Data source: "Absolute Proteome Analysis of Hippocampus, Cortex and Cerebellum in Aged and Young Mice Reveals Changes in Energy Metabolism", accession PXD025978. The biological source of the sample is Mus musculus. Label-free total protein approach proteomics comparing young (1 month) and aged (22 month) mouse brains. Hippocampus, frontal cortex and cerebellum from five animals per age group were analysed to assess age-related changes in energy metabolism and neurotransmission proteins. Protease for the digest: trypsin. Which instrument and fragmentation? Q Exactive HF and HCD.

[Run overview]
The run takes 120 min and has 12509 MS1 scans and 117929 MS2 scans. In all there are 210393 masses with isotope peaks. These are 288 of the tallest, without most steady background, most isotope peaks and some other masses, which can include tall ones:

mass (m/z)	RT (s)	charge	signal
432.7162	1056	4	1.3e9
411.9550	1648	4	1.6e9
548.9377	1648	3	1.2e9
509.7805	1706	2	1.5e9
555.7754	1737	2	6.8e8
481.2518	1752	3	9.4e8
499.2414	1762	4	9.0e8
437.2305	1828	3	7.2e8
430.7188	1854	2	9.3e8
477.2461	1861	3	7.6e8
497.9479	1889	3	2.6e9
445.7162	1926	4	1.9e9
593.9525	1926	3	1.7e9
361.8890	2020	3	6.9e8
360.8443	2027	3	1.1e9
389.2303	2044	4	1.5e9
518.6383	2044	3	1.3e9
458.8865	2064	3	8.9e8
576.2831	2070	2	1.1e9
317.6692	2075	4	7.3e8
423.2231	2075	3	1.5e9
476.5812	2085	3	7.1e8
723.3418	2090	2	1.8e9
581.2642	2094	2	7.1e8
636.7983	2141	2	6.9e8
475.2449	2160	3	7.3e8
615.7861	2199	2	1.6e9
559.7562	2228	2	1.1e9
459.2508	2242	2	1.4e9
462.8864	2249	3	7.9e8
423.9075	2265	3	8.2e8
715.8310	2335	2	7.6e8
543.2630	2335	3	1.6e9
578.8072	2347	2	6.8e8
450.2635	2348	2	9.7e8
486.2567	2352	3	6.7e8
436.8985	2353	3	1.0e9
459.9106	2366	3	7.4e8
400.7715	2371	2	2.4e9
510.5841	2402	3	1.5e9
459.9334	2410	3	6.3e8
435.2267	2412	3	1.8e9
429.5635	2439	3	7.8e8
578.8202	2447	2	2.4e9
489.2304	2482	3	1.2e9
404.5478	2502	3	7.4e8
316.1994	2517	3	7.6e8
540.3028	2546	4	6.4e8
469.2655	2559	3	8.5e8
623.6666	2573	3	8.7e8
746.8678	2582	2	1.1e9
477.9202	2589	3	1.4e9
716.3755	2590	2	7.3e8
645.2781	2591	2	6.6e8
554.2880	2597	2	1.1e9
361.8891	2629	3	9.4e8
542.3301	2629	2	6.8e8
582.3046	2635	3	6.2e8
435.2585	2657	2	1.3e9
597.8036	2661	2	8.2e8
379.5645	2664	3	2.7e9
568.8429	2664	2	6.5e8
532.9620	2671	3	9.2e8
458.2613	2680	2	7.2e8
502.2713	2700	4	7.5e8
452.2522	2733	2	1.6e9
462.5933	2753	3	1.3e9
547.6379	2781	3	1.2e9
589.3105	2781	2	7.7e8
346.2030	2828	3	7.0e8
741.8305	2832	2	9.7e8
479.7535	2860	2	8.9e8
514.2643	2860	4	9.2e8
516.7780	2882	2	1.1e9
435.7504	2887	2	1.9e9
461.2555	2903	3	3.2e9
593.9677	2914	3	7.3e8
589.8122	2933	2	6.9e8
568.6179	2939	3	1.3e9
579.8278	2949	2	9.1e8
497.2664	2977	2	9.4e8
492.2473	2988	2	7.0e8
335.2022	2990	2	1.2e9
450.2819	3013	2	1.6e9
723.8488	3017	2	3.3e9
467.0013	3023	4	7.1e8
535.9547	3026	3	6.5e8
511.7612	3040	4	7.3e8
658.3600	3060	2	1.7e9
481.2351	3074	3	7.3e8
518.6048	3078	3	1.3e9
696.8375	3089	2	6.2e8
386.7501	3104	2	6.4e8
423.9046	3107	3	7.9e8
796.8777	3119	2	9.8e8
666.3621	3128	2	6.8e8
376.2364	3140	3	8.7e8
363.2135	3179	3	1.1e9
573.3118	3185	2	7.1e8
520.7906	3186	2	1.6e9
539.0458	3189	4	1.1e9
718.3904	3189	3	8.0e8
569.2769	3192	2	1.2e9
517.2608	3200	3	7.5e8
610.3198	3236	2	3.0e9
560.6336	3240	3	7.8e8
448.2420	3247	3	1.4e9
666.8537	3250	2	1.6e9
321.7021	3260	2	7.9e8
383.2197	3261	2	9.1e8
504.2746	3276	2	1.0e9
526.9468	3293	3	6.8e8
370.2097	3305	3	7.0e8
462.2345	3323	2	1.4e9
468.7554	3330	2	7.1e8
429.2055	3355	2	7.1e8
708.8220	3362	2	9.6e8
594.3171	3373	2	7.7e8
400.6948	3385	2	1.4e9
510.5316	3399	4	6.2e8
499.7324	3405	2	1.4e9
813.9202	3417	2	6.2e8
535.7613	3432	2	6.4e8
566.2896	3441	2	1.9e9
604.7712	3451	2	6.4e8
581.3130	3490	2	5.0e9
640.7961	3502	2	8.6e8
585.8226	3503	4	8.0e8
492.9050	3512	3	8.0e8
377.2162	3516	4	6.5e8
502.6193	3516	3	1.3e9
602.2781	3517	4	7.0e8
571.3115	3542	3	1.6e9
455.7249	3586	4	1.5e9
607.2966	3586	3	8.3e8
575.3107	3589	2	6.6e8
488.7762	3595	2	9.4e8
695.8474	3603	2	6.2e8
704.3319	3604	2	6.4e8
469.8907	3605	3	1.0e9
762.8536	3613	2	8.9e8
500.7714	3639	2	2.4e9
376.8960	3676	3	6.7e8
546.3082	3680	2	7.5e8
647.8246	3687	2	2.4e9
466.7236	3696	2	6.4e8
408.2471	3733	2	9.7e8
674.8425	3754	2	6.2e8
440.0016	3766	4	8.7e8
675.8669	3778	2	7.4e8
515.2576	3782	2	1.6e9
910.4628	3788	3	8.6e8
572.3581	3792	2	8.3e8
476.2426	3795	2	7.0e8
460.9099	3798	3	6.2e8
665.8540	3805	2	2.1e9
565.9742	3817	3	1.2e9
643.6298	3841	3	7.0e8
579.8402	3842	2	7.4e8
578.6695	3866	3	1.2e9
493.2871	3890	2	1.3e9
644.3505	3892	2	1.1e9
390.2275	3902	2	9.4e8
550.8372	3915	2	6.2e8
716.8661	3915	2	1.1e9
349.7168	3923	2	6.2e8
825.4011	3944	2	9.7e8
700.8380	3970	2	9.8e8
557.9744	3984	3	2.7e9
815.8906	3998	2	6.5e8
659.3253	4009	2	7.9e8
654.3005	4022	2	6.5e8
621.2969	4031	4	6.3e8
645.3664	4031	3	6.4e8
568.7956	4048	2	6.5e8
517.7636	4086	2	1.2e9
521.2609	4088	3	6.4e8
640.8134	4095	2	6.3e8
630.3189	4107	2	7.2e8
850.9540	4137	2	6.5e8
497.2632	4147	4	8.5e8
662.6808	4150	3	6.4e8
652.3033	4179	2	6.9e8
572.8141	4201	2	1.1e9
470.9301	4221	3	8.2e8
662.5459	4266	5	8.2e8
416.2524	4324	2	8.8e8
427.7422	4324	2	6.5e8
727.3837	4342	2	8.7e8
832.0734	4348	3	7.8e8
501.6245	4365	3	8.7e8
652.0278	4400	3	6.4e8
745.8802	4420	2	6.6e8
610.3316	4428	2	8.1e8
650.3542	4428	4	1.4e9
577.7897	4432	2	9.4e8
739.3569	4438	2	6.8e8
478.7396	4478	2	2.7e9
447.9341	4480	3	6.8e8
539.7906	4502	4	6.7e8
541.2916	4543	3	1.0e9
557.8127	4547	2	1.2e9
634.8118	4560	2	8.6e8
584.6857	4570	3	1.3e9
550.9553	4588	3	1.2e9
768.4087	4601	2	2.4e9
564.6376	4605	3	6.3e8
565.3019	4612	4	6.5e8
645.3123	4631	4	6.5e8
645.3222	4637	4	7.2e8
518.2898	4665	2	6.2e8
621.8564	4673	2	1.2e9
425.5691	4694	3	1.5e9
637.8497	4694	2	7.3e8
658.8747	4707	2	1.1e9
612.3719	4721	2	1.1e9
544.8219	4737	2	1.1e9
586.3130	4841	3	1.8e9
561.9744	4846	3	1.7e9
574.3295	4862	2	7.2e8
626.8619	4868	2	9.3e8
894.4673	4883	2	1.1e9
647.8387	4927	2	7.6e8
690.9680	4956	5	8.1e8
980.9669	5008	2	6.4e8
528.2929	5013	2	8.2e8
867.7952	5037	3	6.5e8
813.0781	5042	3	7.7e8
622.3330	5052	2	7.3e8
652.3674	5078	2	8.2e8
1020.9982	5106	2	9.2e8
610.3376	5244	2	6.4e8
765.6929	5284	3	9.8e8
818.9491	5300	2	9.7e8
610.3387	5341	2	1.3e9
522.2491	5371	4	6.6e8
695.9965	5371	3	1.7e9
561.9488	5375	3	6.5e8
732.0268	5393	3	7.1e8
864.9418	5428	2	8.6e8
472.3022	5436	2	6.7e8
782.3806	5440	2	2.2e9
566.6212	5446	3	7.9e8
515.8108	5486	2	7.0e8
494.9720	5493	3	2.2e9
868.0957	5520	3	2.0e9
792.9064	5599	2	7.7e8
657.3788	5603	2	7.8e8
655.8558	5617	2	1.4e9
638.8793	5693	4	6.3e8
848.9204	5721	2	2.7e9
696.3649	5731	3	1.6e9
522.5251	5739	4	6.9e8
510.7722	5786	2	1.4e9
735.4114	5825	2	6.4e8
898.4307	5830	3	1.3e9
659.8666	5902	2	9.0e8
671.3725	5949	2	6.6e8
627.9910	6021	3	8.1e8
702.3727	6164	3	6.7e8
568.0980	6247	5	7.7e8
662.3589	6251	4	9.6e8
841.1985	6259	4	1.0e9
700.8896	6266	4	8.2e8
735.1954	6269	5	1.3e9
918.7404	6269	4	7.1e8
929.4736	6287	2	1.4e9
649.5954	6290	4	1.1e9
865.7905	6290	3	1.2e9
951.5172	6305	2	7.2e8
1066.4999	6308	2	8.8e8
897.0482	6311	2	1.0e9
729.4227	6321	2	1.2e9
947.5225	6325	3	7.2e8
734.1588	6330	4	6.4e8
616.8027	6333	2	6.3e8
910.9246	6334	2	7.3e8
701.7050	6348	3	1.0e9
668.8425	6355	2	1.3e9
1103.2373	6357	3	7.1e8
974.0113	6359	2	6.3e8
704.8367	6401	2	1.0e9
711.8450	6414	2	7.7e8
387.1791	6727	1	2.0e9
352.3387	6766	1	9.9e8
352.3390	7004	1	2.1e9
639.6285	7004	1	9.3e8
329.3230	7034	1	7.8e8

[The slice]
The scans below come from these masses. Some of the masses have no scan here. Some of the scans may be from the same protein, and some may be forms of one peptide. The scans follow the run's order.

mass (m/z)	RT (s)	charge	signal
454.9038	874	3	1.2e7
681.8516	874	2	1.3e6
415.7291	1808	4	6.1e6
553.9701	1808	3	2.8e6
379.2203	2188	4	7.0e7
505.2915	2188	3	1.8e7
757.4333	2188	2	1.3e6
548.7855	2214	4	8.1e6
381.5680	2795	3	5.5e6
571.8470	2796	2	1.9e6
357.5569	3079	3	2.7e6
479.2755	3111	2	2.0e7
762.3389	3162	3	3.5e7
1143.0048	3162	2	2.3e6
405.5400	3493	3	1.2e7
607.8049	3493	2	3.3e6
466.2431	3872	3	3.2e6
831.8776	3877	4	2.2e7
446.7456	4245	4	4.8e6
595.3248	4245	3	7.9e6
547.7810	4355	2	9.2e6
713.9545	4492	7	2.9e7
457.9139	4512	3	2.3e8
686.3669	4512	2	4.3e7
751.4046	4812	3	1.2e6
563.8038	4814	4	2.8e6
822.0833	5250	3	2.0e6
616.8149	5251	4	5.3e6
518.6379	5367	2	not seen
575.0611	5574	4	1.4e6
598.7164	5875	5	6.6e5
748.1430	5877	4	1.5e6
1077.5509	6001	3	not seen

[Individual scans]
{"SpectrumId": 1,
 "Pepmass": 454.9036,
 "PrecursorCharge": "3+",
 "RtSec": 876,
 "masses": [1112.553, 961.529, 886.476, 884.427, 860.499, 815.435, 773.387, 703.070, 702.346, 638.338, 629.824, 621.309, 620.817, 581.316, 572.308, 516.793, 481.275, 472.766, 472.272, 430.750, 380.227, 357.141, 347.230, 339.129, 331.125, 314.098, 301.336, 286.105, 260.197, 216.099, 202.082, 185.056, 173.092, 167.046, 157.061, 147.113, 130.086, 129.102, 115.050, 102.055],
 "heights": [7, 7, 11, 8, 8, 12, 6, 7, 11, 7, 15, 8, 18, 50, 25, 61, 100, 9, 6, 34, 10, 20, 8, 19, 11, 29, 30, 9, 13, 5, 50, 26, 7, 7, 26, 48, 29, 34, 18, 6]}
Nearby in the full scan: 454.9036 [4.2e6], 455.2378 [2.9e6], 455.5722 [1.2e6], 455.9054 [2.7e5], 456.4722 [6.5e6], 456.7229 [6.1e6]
Shortlist: {"SNEATTGRQASLK": "99%"}
Ion assignments: 147.11 (y1+); 260.20 (y2+); 347.23 (y3+); 380.23 (y7++); 860.50 (y8+); 430.75 (y8++); 481.28 (y9++); 516.79 (y10++); 581.32 (y11++); 638.34 (y12++); 202.08 (b2+); 331.13 (b3+); 129.10 (y1-H2O+); 130.09 (y1-NH3+); 472.27 (y9-H2O++); 472.77 (y9-NH3++); 572.31 (y11-H2O++); 629.82 (y12-NH3++); 185.06 (b2-NH3+); 314.10 (b3-NH3+); 173.09 (internal AT); 102.06 (imm(E))

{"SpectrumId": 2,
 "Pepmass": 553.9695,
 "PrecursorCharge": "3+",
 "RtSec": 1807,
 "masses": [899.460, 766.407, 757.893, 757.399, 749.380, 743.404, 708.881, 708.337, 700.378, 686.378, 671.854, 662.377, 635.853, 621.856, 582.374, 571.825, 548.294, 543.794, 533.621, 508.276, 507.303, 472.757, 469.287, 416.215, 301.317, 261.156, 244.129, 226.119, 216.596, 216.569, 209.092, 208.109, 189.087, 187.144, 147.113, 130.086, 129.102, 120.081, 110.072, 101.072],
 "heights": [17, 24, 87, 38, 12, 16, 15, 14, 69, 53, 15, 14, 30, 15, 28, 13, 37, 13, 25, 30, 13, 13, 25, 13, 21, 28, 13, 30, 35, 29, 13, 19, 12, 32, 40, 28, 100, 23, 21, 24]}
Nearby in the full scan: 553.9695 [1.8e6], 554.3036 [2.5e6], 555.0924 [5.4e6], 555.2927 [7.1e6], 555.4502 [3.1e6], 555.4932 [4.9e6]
Shortlist: {"GGRVVIFQREQENK": "99%"}
Ion assignments: 147.11 (y1+); 261.16 (y2+); 469.29 (b5+); 582.37 (b6+); 507.30 (b9++); 571.83 (b10++); 635.85 (b11++); 700.38 (b12++); 757.40 (b13++); 129.10 (y1-H2O+); 130.09 (y1-NH3+); 244.13 (y2-NH3+); 686.38 (y11-H2O++); 548.29 (precursor-NH3+++); 101.07 (imm(Q)); 120.08 (imm(F))

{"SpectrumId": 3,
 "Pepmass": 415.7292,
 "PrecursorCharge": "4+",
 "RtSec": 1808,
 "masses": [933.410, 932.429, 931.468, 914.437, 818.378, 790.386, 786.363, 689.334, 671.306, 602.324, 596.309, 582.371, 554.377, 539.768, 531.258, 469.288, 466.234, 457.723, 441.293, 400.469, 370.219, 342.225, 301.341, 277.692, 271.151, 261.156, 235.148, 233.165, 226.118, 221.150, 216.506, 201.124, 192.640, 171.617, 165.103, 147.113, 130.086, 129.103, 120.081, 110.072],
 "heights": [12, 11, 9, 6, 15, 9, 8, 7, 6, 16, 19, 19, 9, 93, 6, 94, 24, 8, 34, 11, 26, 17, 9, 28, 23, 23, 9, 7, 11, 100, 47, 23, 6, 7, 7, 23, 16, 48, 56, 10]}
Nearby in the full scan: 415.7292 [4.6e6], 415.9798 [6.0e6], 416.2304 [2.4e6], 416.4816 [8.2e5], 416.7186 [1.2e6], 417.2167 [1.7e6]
Same neutral mass as scan 2, at another charge and at about the same time. Recurring here: scan 2's b5+, b6+, y1+ and y2+.
Shortlist: {"GGRVVIFQREQENK": "99%"}
Ion assignments: 147.11 (y1+); 261.16 (y2+); 931.47 (y7+); 466.23 (y7++); 539.77 (y8++); 596.31 (y9++); 271.15 (b3+); 370.22 (b4+); 469.29 (b5+); 235.15 (b5++); 582.37 (b6+); 129.10 (y1-H2O+); 130.09 (y1-NH3+); 914.44 (y7-NH3+); 457.72 (y7-NH3++); 531.26 (y8-NH3++); 342.23 (a4+); 441.29 (a5+); 554.38 (a6+); 120.08 (imm(F))

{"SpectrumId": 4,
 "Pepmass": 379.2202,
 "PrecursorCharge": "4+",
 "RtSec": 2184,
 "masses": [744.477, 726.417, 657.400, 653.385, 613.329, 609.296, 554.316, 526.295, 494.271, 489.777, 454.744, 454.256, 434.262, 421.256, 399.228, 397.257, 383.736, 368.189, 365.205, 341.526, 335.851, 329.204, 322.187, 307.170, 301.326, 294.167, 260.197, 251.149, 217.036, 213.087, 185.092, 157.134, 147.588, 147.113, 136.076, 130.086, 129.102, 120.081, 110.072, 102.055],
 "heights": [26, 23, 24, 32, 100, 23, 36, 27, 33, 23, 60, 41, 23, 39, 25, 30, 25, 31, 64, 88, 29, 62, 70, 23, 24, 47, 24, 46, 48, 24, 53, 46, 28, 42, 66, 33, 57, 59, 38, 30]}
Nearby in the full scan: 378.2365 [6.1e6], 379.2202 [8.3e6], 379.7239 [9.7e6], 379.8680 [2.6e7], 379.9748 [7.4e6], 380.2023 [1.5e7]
Shortlist: {"RHALEYSLRIQK": "90%"}
Ion assignments: 147.11 (y1+); 744.48 (y6+); 294.17 (b2+); 147.59 (b2++); 365.21 (b3+); 129.10 (y1-H2O+); 130.09 (y1-NH3+); 102.06 (imm(E)); 110.07 (imm(H)); 136.08 (imm(Y))
Looks chimeric with: LHAVVETLVNHRK, charge 4, m/z 379.72; its peaks: 251.15 (b2+); 322.19 (b3+); 421.26 (b4+); 554.32 (y4+); 653.39 (y5+)

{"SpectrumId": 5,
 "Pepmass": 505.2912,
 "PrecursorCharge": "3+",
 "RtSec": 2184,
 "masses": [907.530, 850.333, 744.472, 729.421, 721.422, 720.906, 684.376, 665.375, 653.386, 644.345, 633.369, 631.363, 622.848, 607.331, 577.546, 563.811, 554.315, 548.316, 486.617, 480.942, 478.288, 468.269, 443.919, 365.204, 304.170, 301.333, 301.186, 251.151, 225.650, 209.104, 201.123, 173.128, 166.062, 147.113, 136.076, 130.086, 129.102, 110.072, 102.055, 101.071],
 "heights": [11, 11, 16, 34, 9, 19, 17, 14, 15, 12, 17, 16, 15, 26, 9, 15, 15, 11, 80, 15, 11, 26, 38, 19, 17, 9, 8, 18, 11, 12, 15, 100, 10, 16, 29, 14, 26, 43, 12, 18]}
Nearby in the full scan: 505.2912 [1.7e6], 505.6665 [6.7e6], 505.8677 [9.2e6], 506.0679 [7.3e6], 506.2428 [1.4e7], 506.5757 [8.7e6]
Same neutral mass as scan 4, at another charge and at about the same time. The peaks in common include scan 4's b3+, y1+ and y6+.
Shortlist: {"RHALEYSLRIQK": "99%"}
Ion assignments: 147.11 (y1+); 744.47 (y6+); 907.53 (y7+); 365.20 (b3+); 478.29 (b4+); 607.33 (b5+); 304.17 (b5++); 563.81 (b9++); 684.38 (b11++); 129.10 (y1-H2O+); 130.09 (y1-NH3+); 101.07 (imm(Q)); 102.06 (imm(E)); 110.07 (imm(H)); 136.08 (imm(Y))

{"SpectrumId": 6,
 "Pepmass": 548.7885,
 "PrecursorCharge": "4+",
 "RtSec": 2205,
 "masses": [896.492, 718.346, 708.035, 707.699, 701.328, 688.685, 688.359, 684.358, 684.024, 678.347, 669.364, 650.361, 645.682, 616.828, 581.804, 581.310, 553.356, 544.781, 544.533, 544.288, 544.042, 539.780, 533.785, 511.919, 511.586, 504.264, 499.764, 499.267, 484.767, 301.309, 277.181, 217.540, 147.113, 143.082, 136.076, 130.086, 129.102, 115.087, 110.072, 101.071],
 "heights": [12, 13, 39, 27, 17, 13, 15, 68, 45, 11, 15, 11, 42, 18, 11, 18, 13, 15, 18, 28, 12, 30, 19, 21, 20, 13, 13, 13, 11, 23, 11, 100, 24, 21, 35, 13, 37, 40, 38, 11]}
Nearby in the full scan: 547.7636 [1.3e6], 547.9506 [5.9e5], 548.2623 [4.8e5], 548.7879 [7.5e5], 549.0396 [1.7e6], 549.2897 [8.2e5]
Shortlist: {"AADLRAAYQAHQDEVHRIK": "99%"}
Ion assignments: 147.11 (y1+); 553.36 (y4+); 277.18 (y4++); 896.49 (y7+); 581.31 (y9++); 616.83 (y10++); 645.68 (y16+++); 684.02 (y17+++); 707.70 (y18+++); 143.08 (b2+); 669.36 (b7+); 129.10 (y1-H2O+); 130.09 (y1-NH3+); 504.26 (y8-NH3++); 115.09 (a2+); 544.29 (precursor-H2O++++); 544.53 (precursor-NH3++++); 101.07 (imm(Q)); 110.07 (imm(H)); 136.08 (imm(Y)); 544.78 (precursor-NH3++++ M+1); 684.36 (y17+++ M+1); 708.04 (y18+++ M+1)

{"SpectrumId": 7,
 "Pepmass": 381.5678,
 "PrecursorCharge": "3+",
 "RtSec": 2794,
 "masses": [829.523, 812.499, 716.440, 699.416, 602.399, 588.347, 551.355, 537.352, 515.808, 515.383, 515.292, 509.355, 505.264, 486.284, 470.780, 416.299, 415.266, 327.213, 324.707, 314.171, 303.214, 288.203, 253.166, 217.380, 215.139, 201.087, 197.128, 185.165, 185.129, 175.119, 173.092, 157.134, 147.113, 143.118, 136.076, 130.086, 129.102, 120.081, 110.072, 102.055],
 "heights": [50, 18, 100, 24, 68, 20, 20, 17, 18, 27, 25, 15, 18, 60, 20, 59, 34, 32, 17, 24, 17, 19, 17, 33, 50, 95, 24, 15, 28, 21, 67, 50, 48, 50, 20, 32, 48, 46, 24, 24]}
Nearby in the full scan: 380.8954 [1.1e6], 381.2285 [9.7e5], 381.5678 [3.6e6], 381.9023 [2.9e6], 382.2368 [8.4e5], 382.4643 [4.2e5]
Shortlist: {"IAELNSVIRK": "99%"}
Ion assignments: 147.11 (y1+); 303.21 (y2+); 416.30 (y3+); 602.40 (y5+); 716.44 (y6+); 829.52 (y7+); 415.27 (y7++); 185.13 (b2+); 314.17 (b3+); 129.10 (y1-H2O+); 130.09 (y1-NH3+); 699.42 (y6-NH3+); 812.50 (y7-NH3+); 470.78 (y8-H2O++); 157.13 (a2+); 173.09 (internal AE-CO); 201.09 (internal AE); 102.06 (imm(E))

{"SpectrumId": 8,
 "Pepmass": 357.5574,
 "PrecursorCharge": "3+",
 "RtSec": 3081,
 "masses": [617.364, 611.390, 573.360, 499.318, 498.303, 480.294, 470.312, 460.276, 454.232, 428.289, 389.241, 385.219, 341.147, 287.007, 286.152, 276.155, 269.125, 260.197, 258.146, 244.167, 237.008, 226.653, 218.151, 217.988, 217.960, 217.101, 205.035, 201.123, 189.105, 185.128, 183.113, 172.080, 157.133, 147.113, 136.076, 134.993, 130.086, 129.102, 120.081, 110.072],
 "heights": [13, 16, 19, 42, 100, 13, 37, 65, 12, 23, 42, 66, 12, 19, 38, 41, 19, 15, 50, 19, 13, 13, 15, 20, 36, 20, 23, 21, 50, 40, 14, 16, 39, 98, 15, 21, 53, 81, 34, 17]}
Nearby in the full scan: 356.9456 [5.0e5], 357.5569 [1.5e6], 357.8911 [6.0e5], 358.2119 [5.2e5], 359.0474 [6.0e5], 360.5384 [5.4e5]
Shortlist: {"ERVILALEK": "99%"}
Ion assignments: 147.11 (y1+); 276.16 (y2+); 389.24 (y3+); 460.28 (y4+); 573.36 (y5+); 286.15 (b2+); 385.22 (b3+); 498.30 (b4+); 611.39 (b5+); 129.10 (y1-H2O+); 130.09 (y1-NH3+); 258.15 (y2-H2O+); 269.13 (b2-NH3+); 480.29 (b4-H2O+); 470.31 (a4+); 157.13 (internal LA-CO); 185.13 (internal LA)

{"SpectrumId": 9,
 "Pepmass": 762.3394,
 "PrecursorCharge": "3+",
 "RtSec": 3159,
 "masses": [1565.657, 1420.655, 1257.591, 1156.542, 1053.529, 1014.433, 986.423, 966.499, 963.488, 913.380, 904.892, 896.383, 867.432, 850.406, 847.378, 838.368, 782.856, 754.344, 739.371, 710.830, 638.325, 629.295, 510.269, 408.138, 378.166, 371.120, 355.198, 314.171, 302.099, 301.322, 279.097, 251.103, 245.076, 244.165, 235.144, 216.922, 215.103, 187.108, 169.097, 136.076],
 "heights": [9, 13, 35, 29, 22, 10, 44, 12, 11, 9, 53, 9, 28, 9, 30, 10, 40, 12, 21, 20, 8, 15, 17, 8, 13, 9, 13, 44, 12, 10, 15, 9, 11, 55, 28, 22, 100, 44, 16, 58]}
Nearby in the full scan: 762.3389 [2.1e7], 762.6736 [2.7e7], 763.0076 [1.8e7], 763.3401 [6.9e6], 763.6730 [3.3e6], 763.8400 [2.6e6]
Shortlist: {"VDVYDEGSYTCSVQTQHEPK": "99%"}
Ion assignments: 244.17 (y2+); 187.11 (y3++); 510.27 (y4+); 638.33 (y5+); 739.37 (y6+); 867.43 (y7+); 966.50 (y8+); 1053.53 (y9+); 1156.54 (y10+); 1257.59 (y11+); 629.30 (y11++); 1420.66 (y12+); 710.83 (y12++); 754.34 (y13++); 782.86 (y14++); 847.38 (y15++); 904.89 (y16++); 986.42 (y17++); 215.10 (b2+); 314.17 (b3+); 355.20 (y3-H2O+); 850.41 (y7-NH3+); 838.37 (y15-H2O++); 896.38 (y16-NH3++); 245.08 (internal DE); 251.10 (internal SY); 279.10 (internal YD); 302.10 (internal DEG); 378.17 (internal DVY); 408.14 (internal YDE); 136.08 (imm(Y))

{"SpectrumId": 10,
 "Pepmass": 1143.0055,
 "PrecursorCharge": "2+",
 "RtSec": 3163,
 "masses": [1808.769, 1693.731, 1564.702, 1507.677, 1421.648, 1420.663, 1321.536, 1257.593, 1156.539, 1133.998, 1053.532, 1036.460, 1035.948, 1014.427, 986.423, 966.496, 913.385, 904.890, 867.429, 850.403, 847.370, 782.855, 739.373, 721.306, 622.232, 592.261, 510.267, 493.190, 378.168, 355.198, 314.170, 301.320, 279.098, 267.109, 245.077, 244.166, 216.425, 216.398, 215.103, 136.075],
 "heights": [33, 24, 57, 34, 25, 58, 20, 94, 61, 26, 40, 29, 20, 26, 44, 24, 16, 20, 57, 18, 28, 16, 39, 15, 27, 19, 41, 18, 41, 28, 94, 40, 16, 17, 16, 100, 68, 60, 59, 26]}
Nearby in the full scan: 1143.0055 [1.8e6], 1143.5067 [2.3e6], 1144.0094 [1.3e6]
Same neutral mass as scan 9, at another charge and at about the same time. Shared peaks include that scan's y9+, y10+, y11+, y12+, y14++, y15++, y16++ and y17++.
Shortlist: {"VDVYDEGSYTCSVQTQHEPK": "99%"}
Ion assignments: 244.17 (y2+); 510.27 (y4+); 739.37 (y6+); 867.43 (y7+); 966.50 (y8+); 1053.53 (y9+); 1156.54 (y10+); 1257.59 (y11+); 1420.66 (y12+); 1507.68 (y13+); 1564.70 (y14+); 782.86 (y14++); 1693.73 (y15+); 847.37 (y15++); 1808.77 (y16+); 904.89 (y16++); 986.42 (y17++); 1035.95 (y18++); 215.10 (b2+); 314.17 (b3+); 592.26 (b5+); 721.31 (b6+); 355.20 (y3-H2O+); 850.40 (y7-NH3+); 1134.00 (precursor-H2O++); 245.08 (internal DE); 267.11 (internal HE); 279.10 (internal YD); 378.17 (internal DVY); 493.19 (internal DVYD); 136.08 (imm(Y))

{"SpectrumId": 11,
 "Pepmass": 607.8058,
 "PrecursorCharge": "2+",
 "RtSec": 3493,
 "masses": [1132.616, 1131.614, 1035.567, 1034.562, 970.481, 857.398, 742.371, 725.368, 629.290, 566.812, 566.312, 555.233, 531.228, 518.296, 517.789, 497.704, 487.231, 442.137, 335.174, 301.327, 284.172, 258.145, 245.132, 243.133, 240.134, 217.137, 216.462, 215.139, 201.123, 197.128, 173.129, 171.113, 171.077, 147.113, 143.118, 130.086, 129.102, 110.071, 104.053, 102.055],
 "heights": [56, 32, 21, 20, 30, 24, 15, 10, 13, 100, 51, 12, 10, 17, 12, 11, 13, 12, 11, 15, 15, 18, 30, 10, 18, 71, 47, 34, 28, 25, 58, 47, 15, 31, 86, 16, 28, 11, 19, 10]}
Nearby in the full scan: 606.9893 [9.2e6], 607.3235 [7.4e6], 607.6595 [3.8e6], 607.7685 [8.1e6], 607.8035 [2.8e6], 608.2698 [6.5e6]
Shortlist: {"MLLDLSEEHK": "99%"}
Ion assignments: 147.11 (y1+); 284.17 (y2+); 629.29 (y5+); 742.37 (y6+); 857.40 (y7+); 970.48 (y8+); 245.13 (b2+); 129.10 (y1-H2O+); 130.09 (y1-NH3+); 217.14 (a2+); 102.06 (imm(E)); 104.05 (imm(M)); 110.07 (imm(H))

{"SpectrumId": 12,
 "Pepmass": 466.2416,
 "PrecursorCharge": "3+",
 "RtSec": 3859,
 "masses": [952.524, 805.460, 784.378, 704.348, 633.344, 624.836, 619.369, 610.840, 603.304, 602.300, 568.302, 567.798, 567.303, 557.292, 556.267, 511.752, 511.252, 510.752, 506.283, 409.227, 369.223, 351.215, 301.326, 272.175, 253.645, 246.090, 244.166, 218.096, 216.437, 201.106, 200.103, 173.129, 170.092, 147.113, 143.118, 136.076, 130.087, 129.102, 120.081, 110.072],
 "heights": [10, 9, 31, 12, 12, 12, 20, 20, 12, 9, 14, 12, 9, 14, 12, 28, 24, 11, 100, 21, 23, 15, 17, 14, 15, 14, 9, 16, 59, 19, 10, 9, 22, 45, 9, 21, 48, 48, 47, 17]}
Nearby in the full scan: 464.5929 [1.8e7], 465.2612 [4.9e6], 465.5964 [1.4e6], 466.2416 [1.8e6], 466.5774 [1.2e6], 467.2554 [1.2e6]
Shortlist: {"NMAQFSVLPPRH": "99%"}
Ion assignments: 409.23 (y3+); 506.28 (y4+); 253.65 (y4++); 619.37 (y5+); 805.46 (y7+); 952.52 (y8+); 246.09 (b2+); 351.22 (y6-NH3++); 567.30 (y10-H2O++); 567.80 (y10-NH3++); 218.10 (a2+); 110.07 (imm(H)); 120.08 (imm(F)); 568.30 (y10-NH3++ M+1)

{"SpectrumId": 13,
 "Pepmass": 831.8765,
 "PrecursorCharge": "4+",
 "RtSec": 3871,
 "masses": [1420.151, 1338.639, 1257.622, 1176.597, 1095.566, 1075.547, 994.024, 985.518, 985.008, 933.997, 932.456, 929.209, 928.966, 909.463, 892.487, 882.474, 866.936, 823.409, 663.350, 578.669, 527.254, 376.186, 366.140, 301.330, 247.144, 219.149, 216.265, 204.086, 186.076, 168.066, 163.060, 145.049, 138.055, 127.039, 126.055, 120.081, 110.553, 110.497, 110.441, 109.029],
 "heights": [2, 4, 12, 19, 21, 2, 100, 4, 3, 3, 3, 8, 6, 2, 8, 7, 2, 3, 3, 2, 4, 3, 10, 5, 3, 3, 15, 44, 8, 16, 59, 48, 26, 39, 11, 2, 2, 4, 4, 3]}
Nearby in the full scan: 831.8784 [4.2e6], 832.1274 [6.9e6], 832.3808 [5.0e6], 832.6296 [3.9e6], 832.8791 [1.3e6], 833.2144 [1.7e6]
Shortlist: no peptide assigned

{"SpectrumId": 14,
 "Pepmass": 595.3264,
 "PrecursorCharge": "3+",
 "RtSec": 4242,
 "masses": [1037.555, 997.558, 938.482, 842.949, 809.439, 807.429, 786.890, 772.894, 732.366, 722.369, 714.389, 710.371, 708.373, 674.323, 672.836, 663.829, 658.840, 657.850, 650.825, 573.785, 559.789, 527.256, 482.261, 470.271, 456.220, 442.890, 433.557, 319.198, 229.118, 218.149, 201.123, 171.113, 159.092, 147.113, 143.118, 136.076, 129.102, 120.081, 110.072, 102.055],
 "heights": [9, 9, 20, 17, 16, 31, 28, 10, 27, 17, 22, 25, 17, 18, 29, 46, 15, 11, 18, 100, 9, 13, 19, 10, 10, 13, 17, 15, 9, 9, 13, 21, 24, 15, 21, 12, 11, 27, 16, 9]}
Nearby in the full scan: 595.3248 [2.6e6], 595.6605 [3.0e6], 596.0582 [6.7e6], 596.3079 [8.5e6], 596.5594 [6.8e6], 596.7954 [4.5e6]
Shortlist: {"VAWLNRSGIIFAGHDK": "99%"}
Ion assignments: 147.11 (y1+); 456.22 (y4+); 527.26 (y5+); 674.32 (y6+); 657.85 (y12++); 714.39 (y13++); 807.43 (y14++); 842.95 (y15++); 171.11 (b2+); 470.27 (b4+); 997.56 (b9+); 129.10 (y1-H2O+); 809.44 (b7-H2O+); 143.12 (a2+); 110.07 (imm(H)); 120.08 (imm(F)); 159.09 (imm(W))

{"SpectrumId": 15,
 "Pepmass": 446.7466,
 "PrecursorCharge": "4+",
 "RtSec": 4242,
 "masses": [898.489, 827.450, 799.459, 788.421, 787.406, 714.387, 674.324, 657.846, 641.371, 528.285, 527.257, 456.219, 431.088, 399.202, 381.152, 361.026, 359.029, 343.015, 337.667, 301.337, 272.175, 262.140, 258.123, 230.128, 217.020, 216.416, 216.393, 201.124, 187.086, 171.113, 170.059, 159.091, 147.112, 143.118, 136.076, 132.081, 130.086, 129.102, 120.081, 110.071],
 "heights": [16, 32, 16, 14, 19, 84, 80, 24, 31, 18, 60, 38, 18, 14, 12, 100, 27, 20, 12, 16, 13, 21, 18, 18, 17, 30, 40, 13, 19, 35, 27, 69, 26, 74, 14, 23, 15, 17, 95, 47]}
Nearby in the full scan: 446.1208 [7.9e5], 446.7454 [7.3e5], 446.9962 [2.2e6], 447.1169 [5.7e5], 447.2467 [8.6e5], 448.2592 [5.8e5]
The same neutral mass as scan 14, at another charge and at about the same time. The peaks in common include that scan's b2+, y1+, y4+, y5+, y6+, y12++ and y13++.
Shortlist: {"VAWLNRSGIIFAGHDK": "99%"}
Ion assignments: 147.11 (y1+); 262.14 (y2+); 399.20 (y3+); 456.22 (y4+); 527.26 (y5+); 674.32 (y6+); 337.67 (y6++); 787.41 (y7+); 657.85 (y12++); 714.39 (y13++); 171.11 (b2+); 827.45 (b7+); 129.10 (y1-H2O+); 130.09 (y1-NH3+); 143.12 (a2+); 799.46 (a7+); 230.13 (internal AW-CO); 258.12 (internal AW); 381.15 (internal AGHD); 110.07 (imm(H)); 120.08 (imm(F)); 159.09 (imm(W))

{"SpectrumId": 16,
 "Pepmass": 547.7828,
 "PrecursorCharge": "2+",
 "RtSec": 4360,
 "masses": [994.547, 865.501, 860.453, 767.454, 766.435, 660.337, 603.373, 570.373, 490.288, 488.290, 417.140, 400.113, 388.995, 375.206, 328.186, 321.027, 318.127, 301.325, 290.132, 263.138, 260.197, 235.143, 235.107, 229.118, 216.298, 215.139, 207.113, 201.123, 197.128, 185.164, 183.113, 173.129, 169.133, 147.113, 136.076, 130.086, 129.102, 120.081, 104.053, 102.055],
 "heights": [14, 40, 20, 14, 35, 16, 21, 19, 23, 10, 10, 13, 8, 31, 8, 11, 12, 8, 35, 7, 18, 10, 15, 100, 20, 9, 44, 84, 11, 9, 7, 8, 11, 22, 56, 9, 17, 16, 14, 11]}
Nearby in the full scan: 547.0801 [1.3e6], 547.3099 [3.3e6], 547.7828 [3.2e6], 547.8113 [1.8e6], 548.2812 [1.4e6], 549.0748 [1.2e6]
Shortlist: {"AYSLGDLPMK": "99%"}
Ion assignments: 147.11 (y1+); 375.21 (y3+); 488.29 (y4+); 660.34 (y6+); 860.45 (y8+); 235.11 (b2+); 129.10 (y1-H2O+); 130.09 (y1-NH3+); 207.11 (a2+); 104.05 (imm(M)); 136.08 (imm(Y))
Looks chimeric with: VEVYLTELK, charge 2, m/z 547.31; its peaks: 229.12 (b2+); 260.20 (y2+); 328.19 (b3+); 490.29 (y4+); 603.37 (y5+); 766.44 (y6+); 865.50 (y7+); 994.55 (y8+)

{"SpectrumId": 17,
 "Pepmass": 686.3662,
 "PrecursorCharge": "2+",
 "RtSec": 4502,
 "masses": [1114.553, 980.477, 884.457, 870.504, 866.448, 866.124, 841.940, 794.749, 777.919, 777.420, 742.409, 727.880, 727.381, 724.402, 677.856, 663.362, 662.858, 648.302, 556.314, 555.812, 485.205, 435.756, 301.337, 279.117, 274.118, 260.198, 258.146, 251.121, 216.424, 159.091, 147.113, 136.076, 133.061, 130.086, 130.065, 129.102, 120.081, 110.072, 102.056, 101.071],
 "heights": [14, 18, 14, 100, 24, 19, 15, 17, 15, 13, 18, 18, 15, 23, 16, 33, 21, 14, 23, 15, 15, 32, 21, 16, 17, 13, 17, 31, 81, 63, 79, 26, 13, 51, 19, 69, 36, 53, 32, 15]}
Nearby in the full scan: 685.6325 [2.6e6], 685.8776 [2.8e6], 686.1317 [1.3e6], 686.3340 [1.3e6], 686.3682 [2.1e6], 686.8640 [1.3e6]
Shortlist: {"WSLDPRVELEK": "90%"}
Ion assignments: 147.11 (y1+); 870.50 (y7+); 435.76 (y7++); 274.12 (b2+); 129.10 (y1-H2O+); 130.09 (y1-NH3+); 258.15 (y2-H2O+); 677.86 (precursor-NH3++); 724.40 (internal PRVELE); 102.06 (imm(E)); 159.09 (imm(W))

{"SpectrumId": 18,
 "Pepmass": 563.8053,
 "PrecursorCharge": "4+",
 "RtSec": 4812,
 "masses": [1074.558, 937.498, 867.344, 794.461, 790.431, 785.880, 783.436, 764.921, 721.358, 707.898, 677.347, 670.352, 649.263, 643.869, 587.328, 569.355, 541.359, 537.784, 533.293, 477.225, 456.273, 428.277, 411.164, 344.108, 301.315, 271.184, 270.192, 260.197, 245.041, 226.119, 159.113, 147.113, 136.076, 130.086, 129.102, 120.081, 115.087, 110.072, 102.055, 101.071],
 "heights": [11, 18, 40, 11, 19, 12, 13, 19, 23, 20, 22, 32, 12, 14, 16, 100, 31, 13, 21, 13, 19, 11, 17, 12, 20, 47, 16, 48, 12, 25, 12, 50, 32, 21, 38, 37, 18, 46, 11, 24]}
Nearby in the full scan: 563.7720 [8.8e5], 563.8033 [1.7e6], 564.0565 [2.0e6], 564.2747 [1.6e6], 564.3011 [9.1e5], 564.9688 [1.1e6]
Shortlist: {"IRWLPQQNAAHFLLSTNDK": "99%"}
Ion assignments: 147.11 (y1+); 677.35 (y6+); 790.43 (y7+); 937.50 (y8+); 1074.56 (y9+); 537.78 (y9++); 270.19 (b2+); 456.27 (b3+); 569.36 (b4+); 794.46 (b6+); 129.10 (y1-H2O+); 130.09 (y1-NH3+); 721.36 (y13-NH3++); 428.28 (a3+); 541.36 (a4+); 226.12 (internal PQ); 101.07 (imm(Q)); 110.07 (imm(H)); 120.08 (imm(F))

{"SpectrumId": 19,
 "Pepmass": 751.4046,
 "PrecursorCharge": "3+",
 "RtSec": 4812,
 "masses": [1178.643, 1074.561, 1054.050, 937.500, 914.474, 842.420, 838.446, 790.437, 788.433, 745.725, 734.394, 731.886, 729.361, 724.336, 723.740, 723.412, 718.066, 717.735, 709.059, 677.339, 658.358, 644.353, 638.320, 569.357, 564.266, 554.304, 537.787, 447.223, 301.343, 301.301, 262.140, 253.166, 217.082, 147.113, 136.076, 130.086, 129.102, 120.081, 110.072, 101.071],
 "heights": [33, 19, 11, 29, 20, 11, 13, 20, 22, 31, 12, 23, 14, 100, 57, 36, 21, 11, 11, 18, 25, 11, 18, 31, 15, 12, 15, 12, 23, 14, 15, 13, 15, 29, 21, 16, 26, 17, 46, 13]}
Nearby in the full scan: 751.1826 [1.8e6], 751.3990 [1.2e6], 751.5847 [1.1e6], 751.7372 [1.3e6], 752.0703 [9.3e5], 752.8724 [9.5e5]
Same neutral mass as scan 18, in a different charge state and at about the same time. Shared peaks include scan 18's b4+, y1+, y6+, y7+, y8+, y9+ and y9++.
Shortlist: {"IRWLPQQNAAHFLLSTNDK": "99%"}
Ion assignments: 147.11 (y1+); 262.14 (y2+); 564.27 (y5+); 677.34 (y6+); 790.44 (y7+); 937.50 (y8+); 1074.56 (y9+); 537.79 (y9++); 842.42 (y15++); 569.36 (b4+); 554.30 (b9++); 1178.64 (b10+); 658.36 (b11++); 731.89 (b12++); 788.43 (b13++); 129.10 (y1-H2O+); 130.09 (y1-NH3+); 253.17 (b2-NH3+); 745.73 (precursor-NH3+++); 101.07 (imm(Q)); 110.07 (imm(H)); 120.08 (imm(F))

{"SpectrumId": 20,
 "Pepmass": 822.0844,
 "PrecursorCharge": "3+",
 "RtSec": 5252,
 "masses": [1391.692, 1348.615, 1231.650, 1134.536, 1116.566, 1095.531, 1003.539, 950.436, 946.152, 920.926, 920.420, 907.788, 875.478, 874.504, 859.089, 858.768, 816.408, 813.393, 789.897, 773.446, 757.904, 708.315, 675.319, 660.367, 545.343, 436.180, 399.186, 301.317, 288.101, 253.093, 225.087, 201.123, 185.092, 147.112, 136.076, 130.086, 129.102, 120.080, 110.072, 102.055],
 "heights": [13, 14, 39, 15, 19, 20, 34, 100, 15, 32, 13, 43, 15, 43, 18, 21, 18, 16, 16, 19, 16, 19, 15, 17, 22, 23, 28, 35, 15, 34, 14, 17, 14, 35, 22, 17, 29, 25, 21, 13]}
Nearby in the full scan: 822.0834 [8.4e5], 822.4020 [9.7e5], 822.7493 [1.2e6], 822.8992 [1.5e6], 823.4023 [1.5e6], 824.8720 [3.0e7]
Shortlist: {"FRMESGIEPSVDLETLDERIK": "99%"}
Ion assignments: 147.11 (y1+); 545.34 (y4+); 660.37 (y5+); 773.45 (y6+); 874.50 (y7+); 1003.54 (y8+); 1231.65 (y10+); 757.90 (y13++); 708.32 (b6+); 950.44 (b8+); 1134.54 (b10+); 1348.62 (b12+); 129.10 (y1-H2O+); 130.09 (y1-NH3+); 816.41 (precursor-NH3+++); 185.09 (internal PS); 399.19 (internal PSVD); 102.06 (imm(E)); 120.08 (imm(F))

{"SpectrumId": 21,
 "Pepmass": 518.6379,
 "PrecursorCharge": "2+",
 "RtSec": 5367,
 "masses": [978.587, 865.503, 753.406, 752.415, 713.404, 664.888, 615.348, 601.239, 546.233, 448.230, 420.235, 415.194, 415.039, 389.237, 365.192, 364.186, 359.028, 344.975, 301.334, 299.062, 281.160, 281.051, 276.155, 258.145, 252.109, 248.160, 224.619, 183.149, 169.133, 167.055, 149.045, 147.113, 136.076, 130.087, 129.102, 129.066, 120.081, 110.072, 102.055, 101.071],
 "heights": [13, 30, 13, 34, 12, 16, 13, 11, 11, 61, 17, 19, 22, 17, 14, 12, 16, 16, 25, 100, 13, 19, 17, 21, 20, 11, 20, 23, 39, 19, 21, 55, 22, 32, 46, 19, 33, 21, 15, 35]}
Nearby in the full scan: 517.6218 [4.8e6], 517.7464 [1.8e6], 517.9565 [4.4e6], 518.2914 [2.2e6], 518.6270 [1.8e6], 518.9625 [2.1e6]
Shortlist: unknown

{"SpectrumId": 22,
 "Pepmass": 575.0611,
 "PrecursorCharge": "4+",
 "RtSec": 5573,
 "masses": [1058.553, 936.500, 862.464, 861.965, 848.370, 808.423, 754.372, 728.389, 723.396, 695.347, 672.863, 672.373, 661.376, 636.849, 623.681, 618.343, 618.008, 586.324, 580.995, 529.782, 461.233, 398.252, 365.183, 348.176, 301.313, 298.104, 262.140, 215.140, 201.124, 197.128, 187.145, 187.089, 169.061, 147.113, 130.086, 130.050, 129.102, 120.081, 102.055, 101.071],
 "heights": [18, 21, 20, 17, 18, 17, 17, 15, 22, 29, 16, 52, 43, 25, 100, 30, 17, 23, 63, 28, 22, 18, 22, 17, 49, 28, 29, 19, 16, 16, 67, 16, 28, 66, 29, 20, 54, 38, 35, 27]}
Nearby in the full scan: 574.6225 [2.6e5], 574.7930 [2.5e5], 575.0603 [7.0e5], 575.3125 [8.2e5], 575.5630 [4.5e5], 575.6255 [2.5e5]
Shortlist: {"EGELQRLQATLNVLRDGAADK": "99%"}
Ion assignments: 147.11 (y1+); 262.14 (y2+); 461.23 (y5+); 1058.55 (y10+); 529.78 (y10++); 586.32 (y11++); 636.85 (y12++); 672.37 (y13++); 581.00 (y16+++); 623.68 (y17+++); 661.38 (y18+++); 723.40 (y20+++); 129.10 (y1-H2O+); 130.09 (y1-NH3+); 169.06 (b2-H2O+); 298.10 (b3-H2O+); 695.35 (b6-H2O+); 348.18 (b6-H2O++); 808.42 (b7-H2O+); 102.06 (a1+); 187.15 (internal TL-CO); 197.13 (internal TL-H2O); 215.14 (internal TL); 398.25 (internal LQR); 101.07 (imm(Q))

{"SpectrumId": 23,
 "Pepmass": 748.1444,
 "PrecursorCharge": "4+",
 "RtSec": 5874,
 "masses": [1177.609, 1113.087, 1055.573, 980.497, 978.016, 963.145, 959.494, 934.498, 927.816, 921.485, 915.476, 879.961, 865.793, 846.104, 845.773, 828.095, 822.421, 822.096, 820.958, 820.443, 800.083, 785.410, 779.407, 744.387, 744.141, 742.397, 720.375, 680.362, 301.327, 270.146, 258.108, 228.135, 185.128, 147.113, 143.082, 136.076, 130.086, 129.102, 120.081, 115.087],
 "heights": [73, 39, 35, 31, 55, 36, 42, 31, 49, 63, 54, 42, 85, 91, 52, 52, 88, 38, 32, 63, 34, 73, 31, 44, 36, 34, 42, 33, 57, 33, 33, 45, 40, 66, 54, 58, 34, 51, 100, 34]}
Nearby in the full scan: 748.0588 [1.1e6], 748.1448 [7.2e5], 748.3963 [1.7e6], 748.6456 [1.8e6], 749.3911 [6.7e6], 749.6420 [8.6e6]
Shortlist: {"LNNLHVQRADMNRLIMNYLVTEGFK": "90%"}
Ion assignments: 147.11 (y1+); 680.36 (y6+); 800.08 (y20+++); 845.77 (y21+++); 921.49 (y23+++); 959.49 (y24+++); 228.14 (b2+); 129.10 (y1-H2O+); 130.09 (y1-NH3+); 120.08 (imm(F)); 136.08 (imm(Y)); 846.10 (y21+++ M+1)

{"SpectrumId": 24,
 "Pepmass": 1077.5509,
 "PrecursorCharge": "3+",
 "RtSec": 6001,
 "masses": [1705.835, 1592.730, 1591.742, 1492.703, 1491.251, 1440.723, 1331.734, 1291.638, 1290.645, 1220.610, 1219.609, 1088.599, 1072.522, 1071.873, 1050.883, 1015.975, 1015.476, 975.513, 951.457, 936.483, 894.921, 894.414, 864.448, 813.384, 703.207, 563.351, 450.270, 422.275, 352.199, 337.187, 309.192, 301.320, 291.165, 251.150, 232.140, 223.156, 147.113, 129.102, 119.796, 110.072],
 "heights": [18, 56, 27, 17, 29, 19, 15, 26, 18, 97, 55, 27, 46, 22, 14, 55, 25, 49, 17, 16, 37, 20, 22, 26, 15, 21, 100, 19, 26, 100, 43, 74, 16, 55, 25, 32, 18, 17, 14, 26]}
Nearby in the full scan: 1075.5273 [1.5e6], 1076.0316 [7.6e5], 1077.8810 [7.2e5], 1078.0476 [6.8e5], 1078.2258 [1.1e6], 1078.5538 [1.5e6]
Shortlist: {"HLTPLGREFEGEEEYLEILGITREQSGK": "90%"}
Ion assignments: 147.11 (y1+); 291.17 (y3+); 975.51 (y9+); 1088.60 (y10+); 251.15 (b2+); 352.20 (b3+); 894.41 (b15++); 1015.48 (b17++); 129.10 (y1-H2O+); 1219.61 (b11-H2O+); 1220.61 (b11-NH3+); 223.16 (a2+); 1071.87 (precursor-NH3+++); 110.07 (imm(H)); 894.92 (b15++ M+1); 1015.98 (b17++ M+1)

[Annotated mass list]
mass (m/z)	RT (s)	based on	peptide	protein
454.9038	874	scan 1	SNEATTGRQASLK	Lsamp
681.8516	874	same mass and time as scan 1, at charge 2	SNEATTGRQASLK	Lsamp
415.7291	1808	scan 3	GGRVVIFQREQENK	Ppp2r2d
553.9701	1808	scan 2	GGRVVIFQREQENK	Ppp2r2d
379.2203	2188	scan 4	RHALEYSLRIQK	Lsamp
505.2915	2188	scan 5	RHALEYSLRIQK	Lsamp
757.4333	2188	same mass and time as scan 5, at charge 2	RHALEYSLRIQK	Lsamp
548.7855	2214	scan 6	AADLRAAYQAHQDEVHRIK	Jakmip1
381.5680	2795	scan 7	IAELNSVIRK	Jakmip1
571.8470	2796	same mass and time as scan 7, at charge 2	IAELNSVIRK	Jakmip1
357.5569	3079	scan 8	ERVILALEK	Jakmip1
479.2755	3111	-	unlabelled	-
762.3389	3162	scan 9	VDVYDEGSYTCSVQTQHEPK	Lsamp
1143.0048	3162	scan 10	VDVYDEGSYTCSVQTQHEPK	Lsamp
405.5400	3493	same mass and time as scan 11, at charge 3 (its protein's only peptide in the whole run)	MLLDLSEEHK	Commd2 (rests on one peptide)
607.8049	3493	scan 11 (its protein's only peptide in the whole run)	MLLDLSEEHK	Commd2 (rests on one peptide)
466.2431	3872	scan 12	NMAQFSVLPPRH	Mtap
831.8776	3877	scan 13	unlabelled	-
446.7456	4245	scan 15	VAWLNRSGIIFAGHDK	Lsamp
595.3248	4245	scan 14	VAWLNRSGIIFAGHDK	Lsamp
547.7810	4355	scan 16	AYSLGDLPMK	Kcnj3
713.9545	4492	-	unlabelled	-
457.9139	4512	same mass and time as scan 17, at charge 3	WSLDPRVELEK	Lsamp
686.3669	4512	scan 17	WSLDPRVELEK	Lsamp
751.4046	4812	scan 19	IRWLPQQNAAHFLLSTNDK	Ppp2r2d
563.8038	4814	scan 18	IRWLPQQNAAHFLLSTNDK	Ppp2r2d
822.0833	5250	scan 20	FRMESGIEPSVDLETLDERIK	Gid8
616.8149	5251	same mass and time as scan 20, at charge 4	FRMESGIEPSVDLETLDERIK	Gid8
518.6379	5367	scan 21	unlabelled	-
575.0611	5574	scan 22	EGELQRLQATLNVLRDGAADK	Jakmip1
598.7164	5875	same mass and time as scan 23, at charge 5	LNNLHVQRADMNRLIMNYLVTEGFK	Gid8
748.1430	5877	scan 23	LNNLHVQRADMNRLIMNYLVTEGFK	Gid8
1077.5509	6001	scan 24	HLTPLGREFEGEEEYLEILGITREQSGK	Lsamp

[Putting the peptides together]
- Scans 1, 4, 5, 9, 10, 14, 15, 17 and 24: 6 peptides of Limbic system-associated membrane protein (Lsamp, Q8BLK3). These scans cover residues 62-120, 167-194 and 226-238 of its 341 residues.
- Scans 2, 3, 18 and 19: 2 peptides of Serine/threonine-protein phosphatase 2A 55 kDa regulatory subunit B delta isoform (Ppp2r2d, Q925E7). These scans cover residues 55-68 and 105-123 of its 453 residues.
- Scans 6, 7, 8 and 22: 4 peptides of Janus kinase and microtubule-interacting protein 1 (Jakmip1, Q8BVL9). These scans cover residues 107-127, 180-198, 216-224 and 294-303 of its 626 residues.
- Scans 20 and 23: 2 peptides of Glucose-induced degradation protein 8 homolog (Gid8, Q9D7M1). These scans cover residues 19-43 and 49-69 of its 228 residues.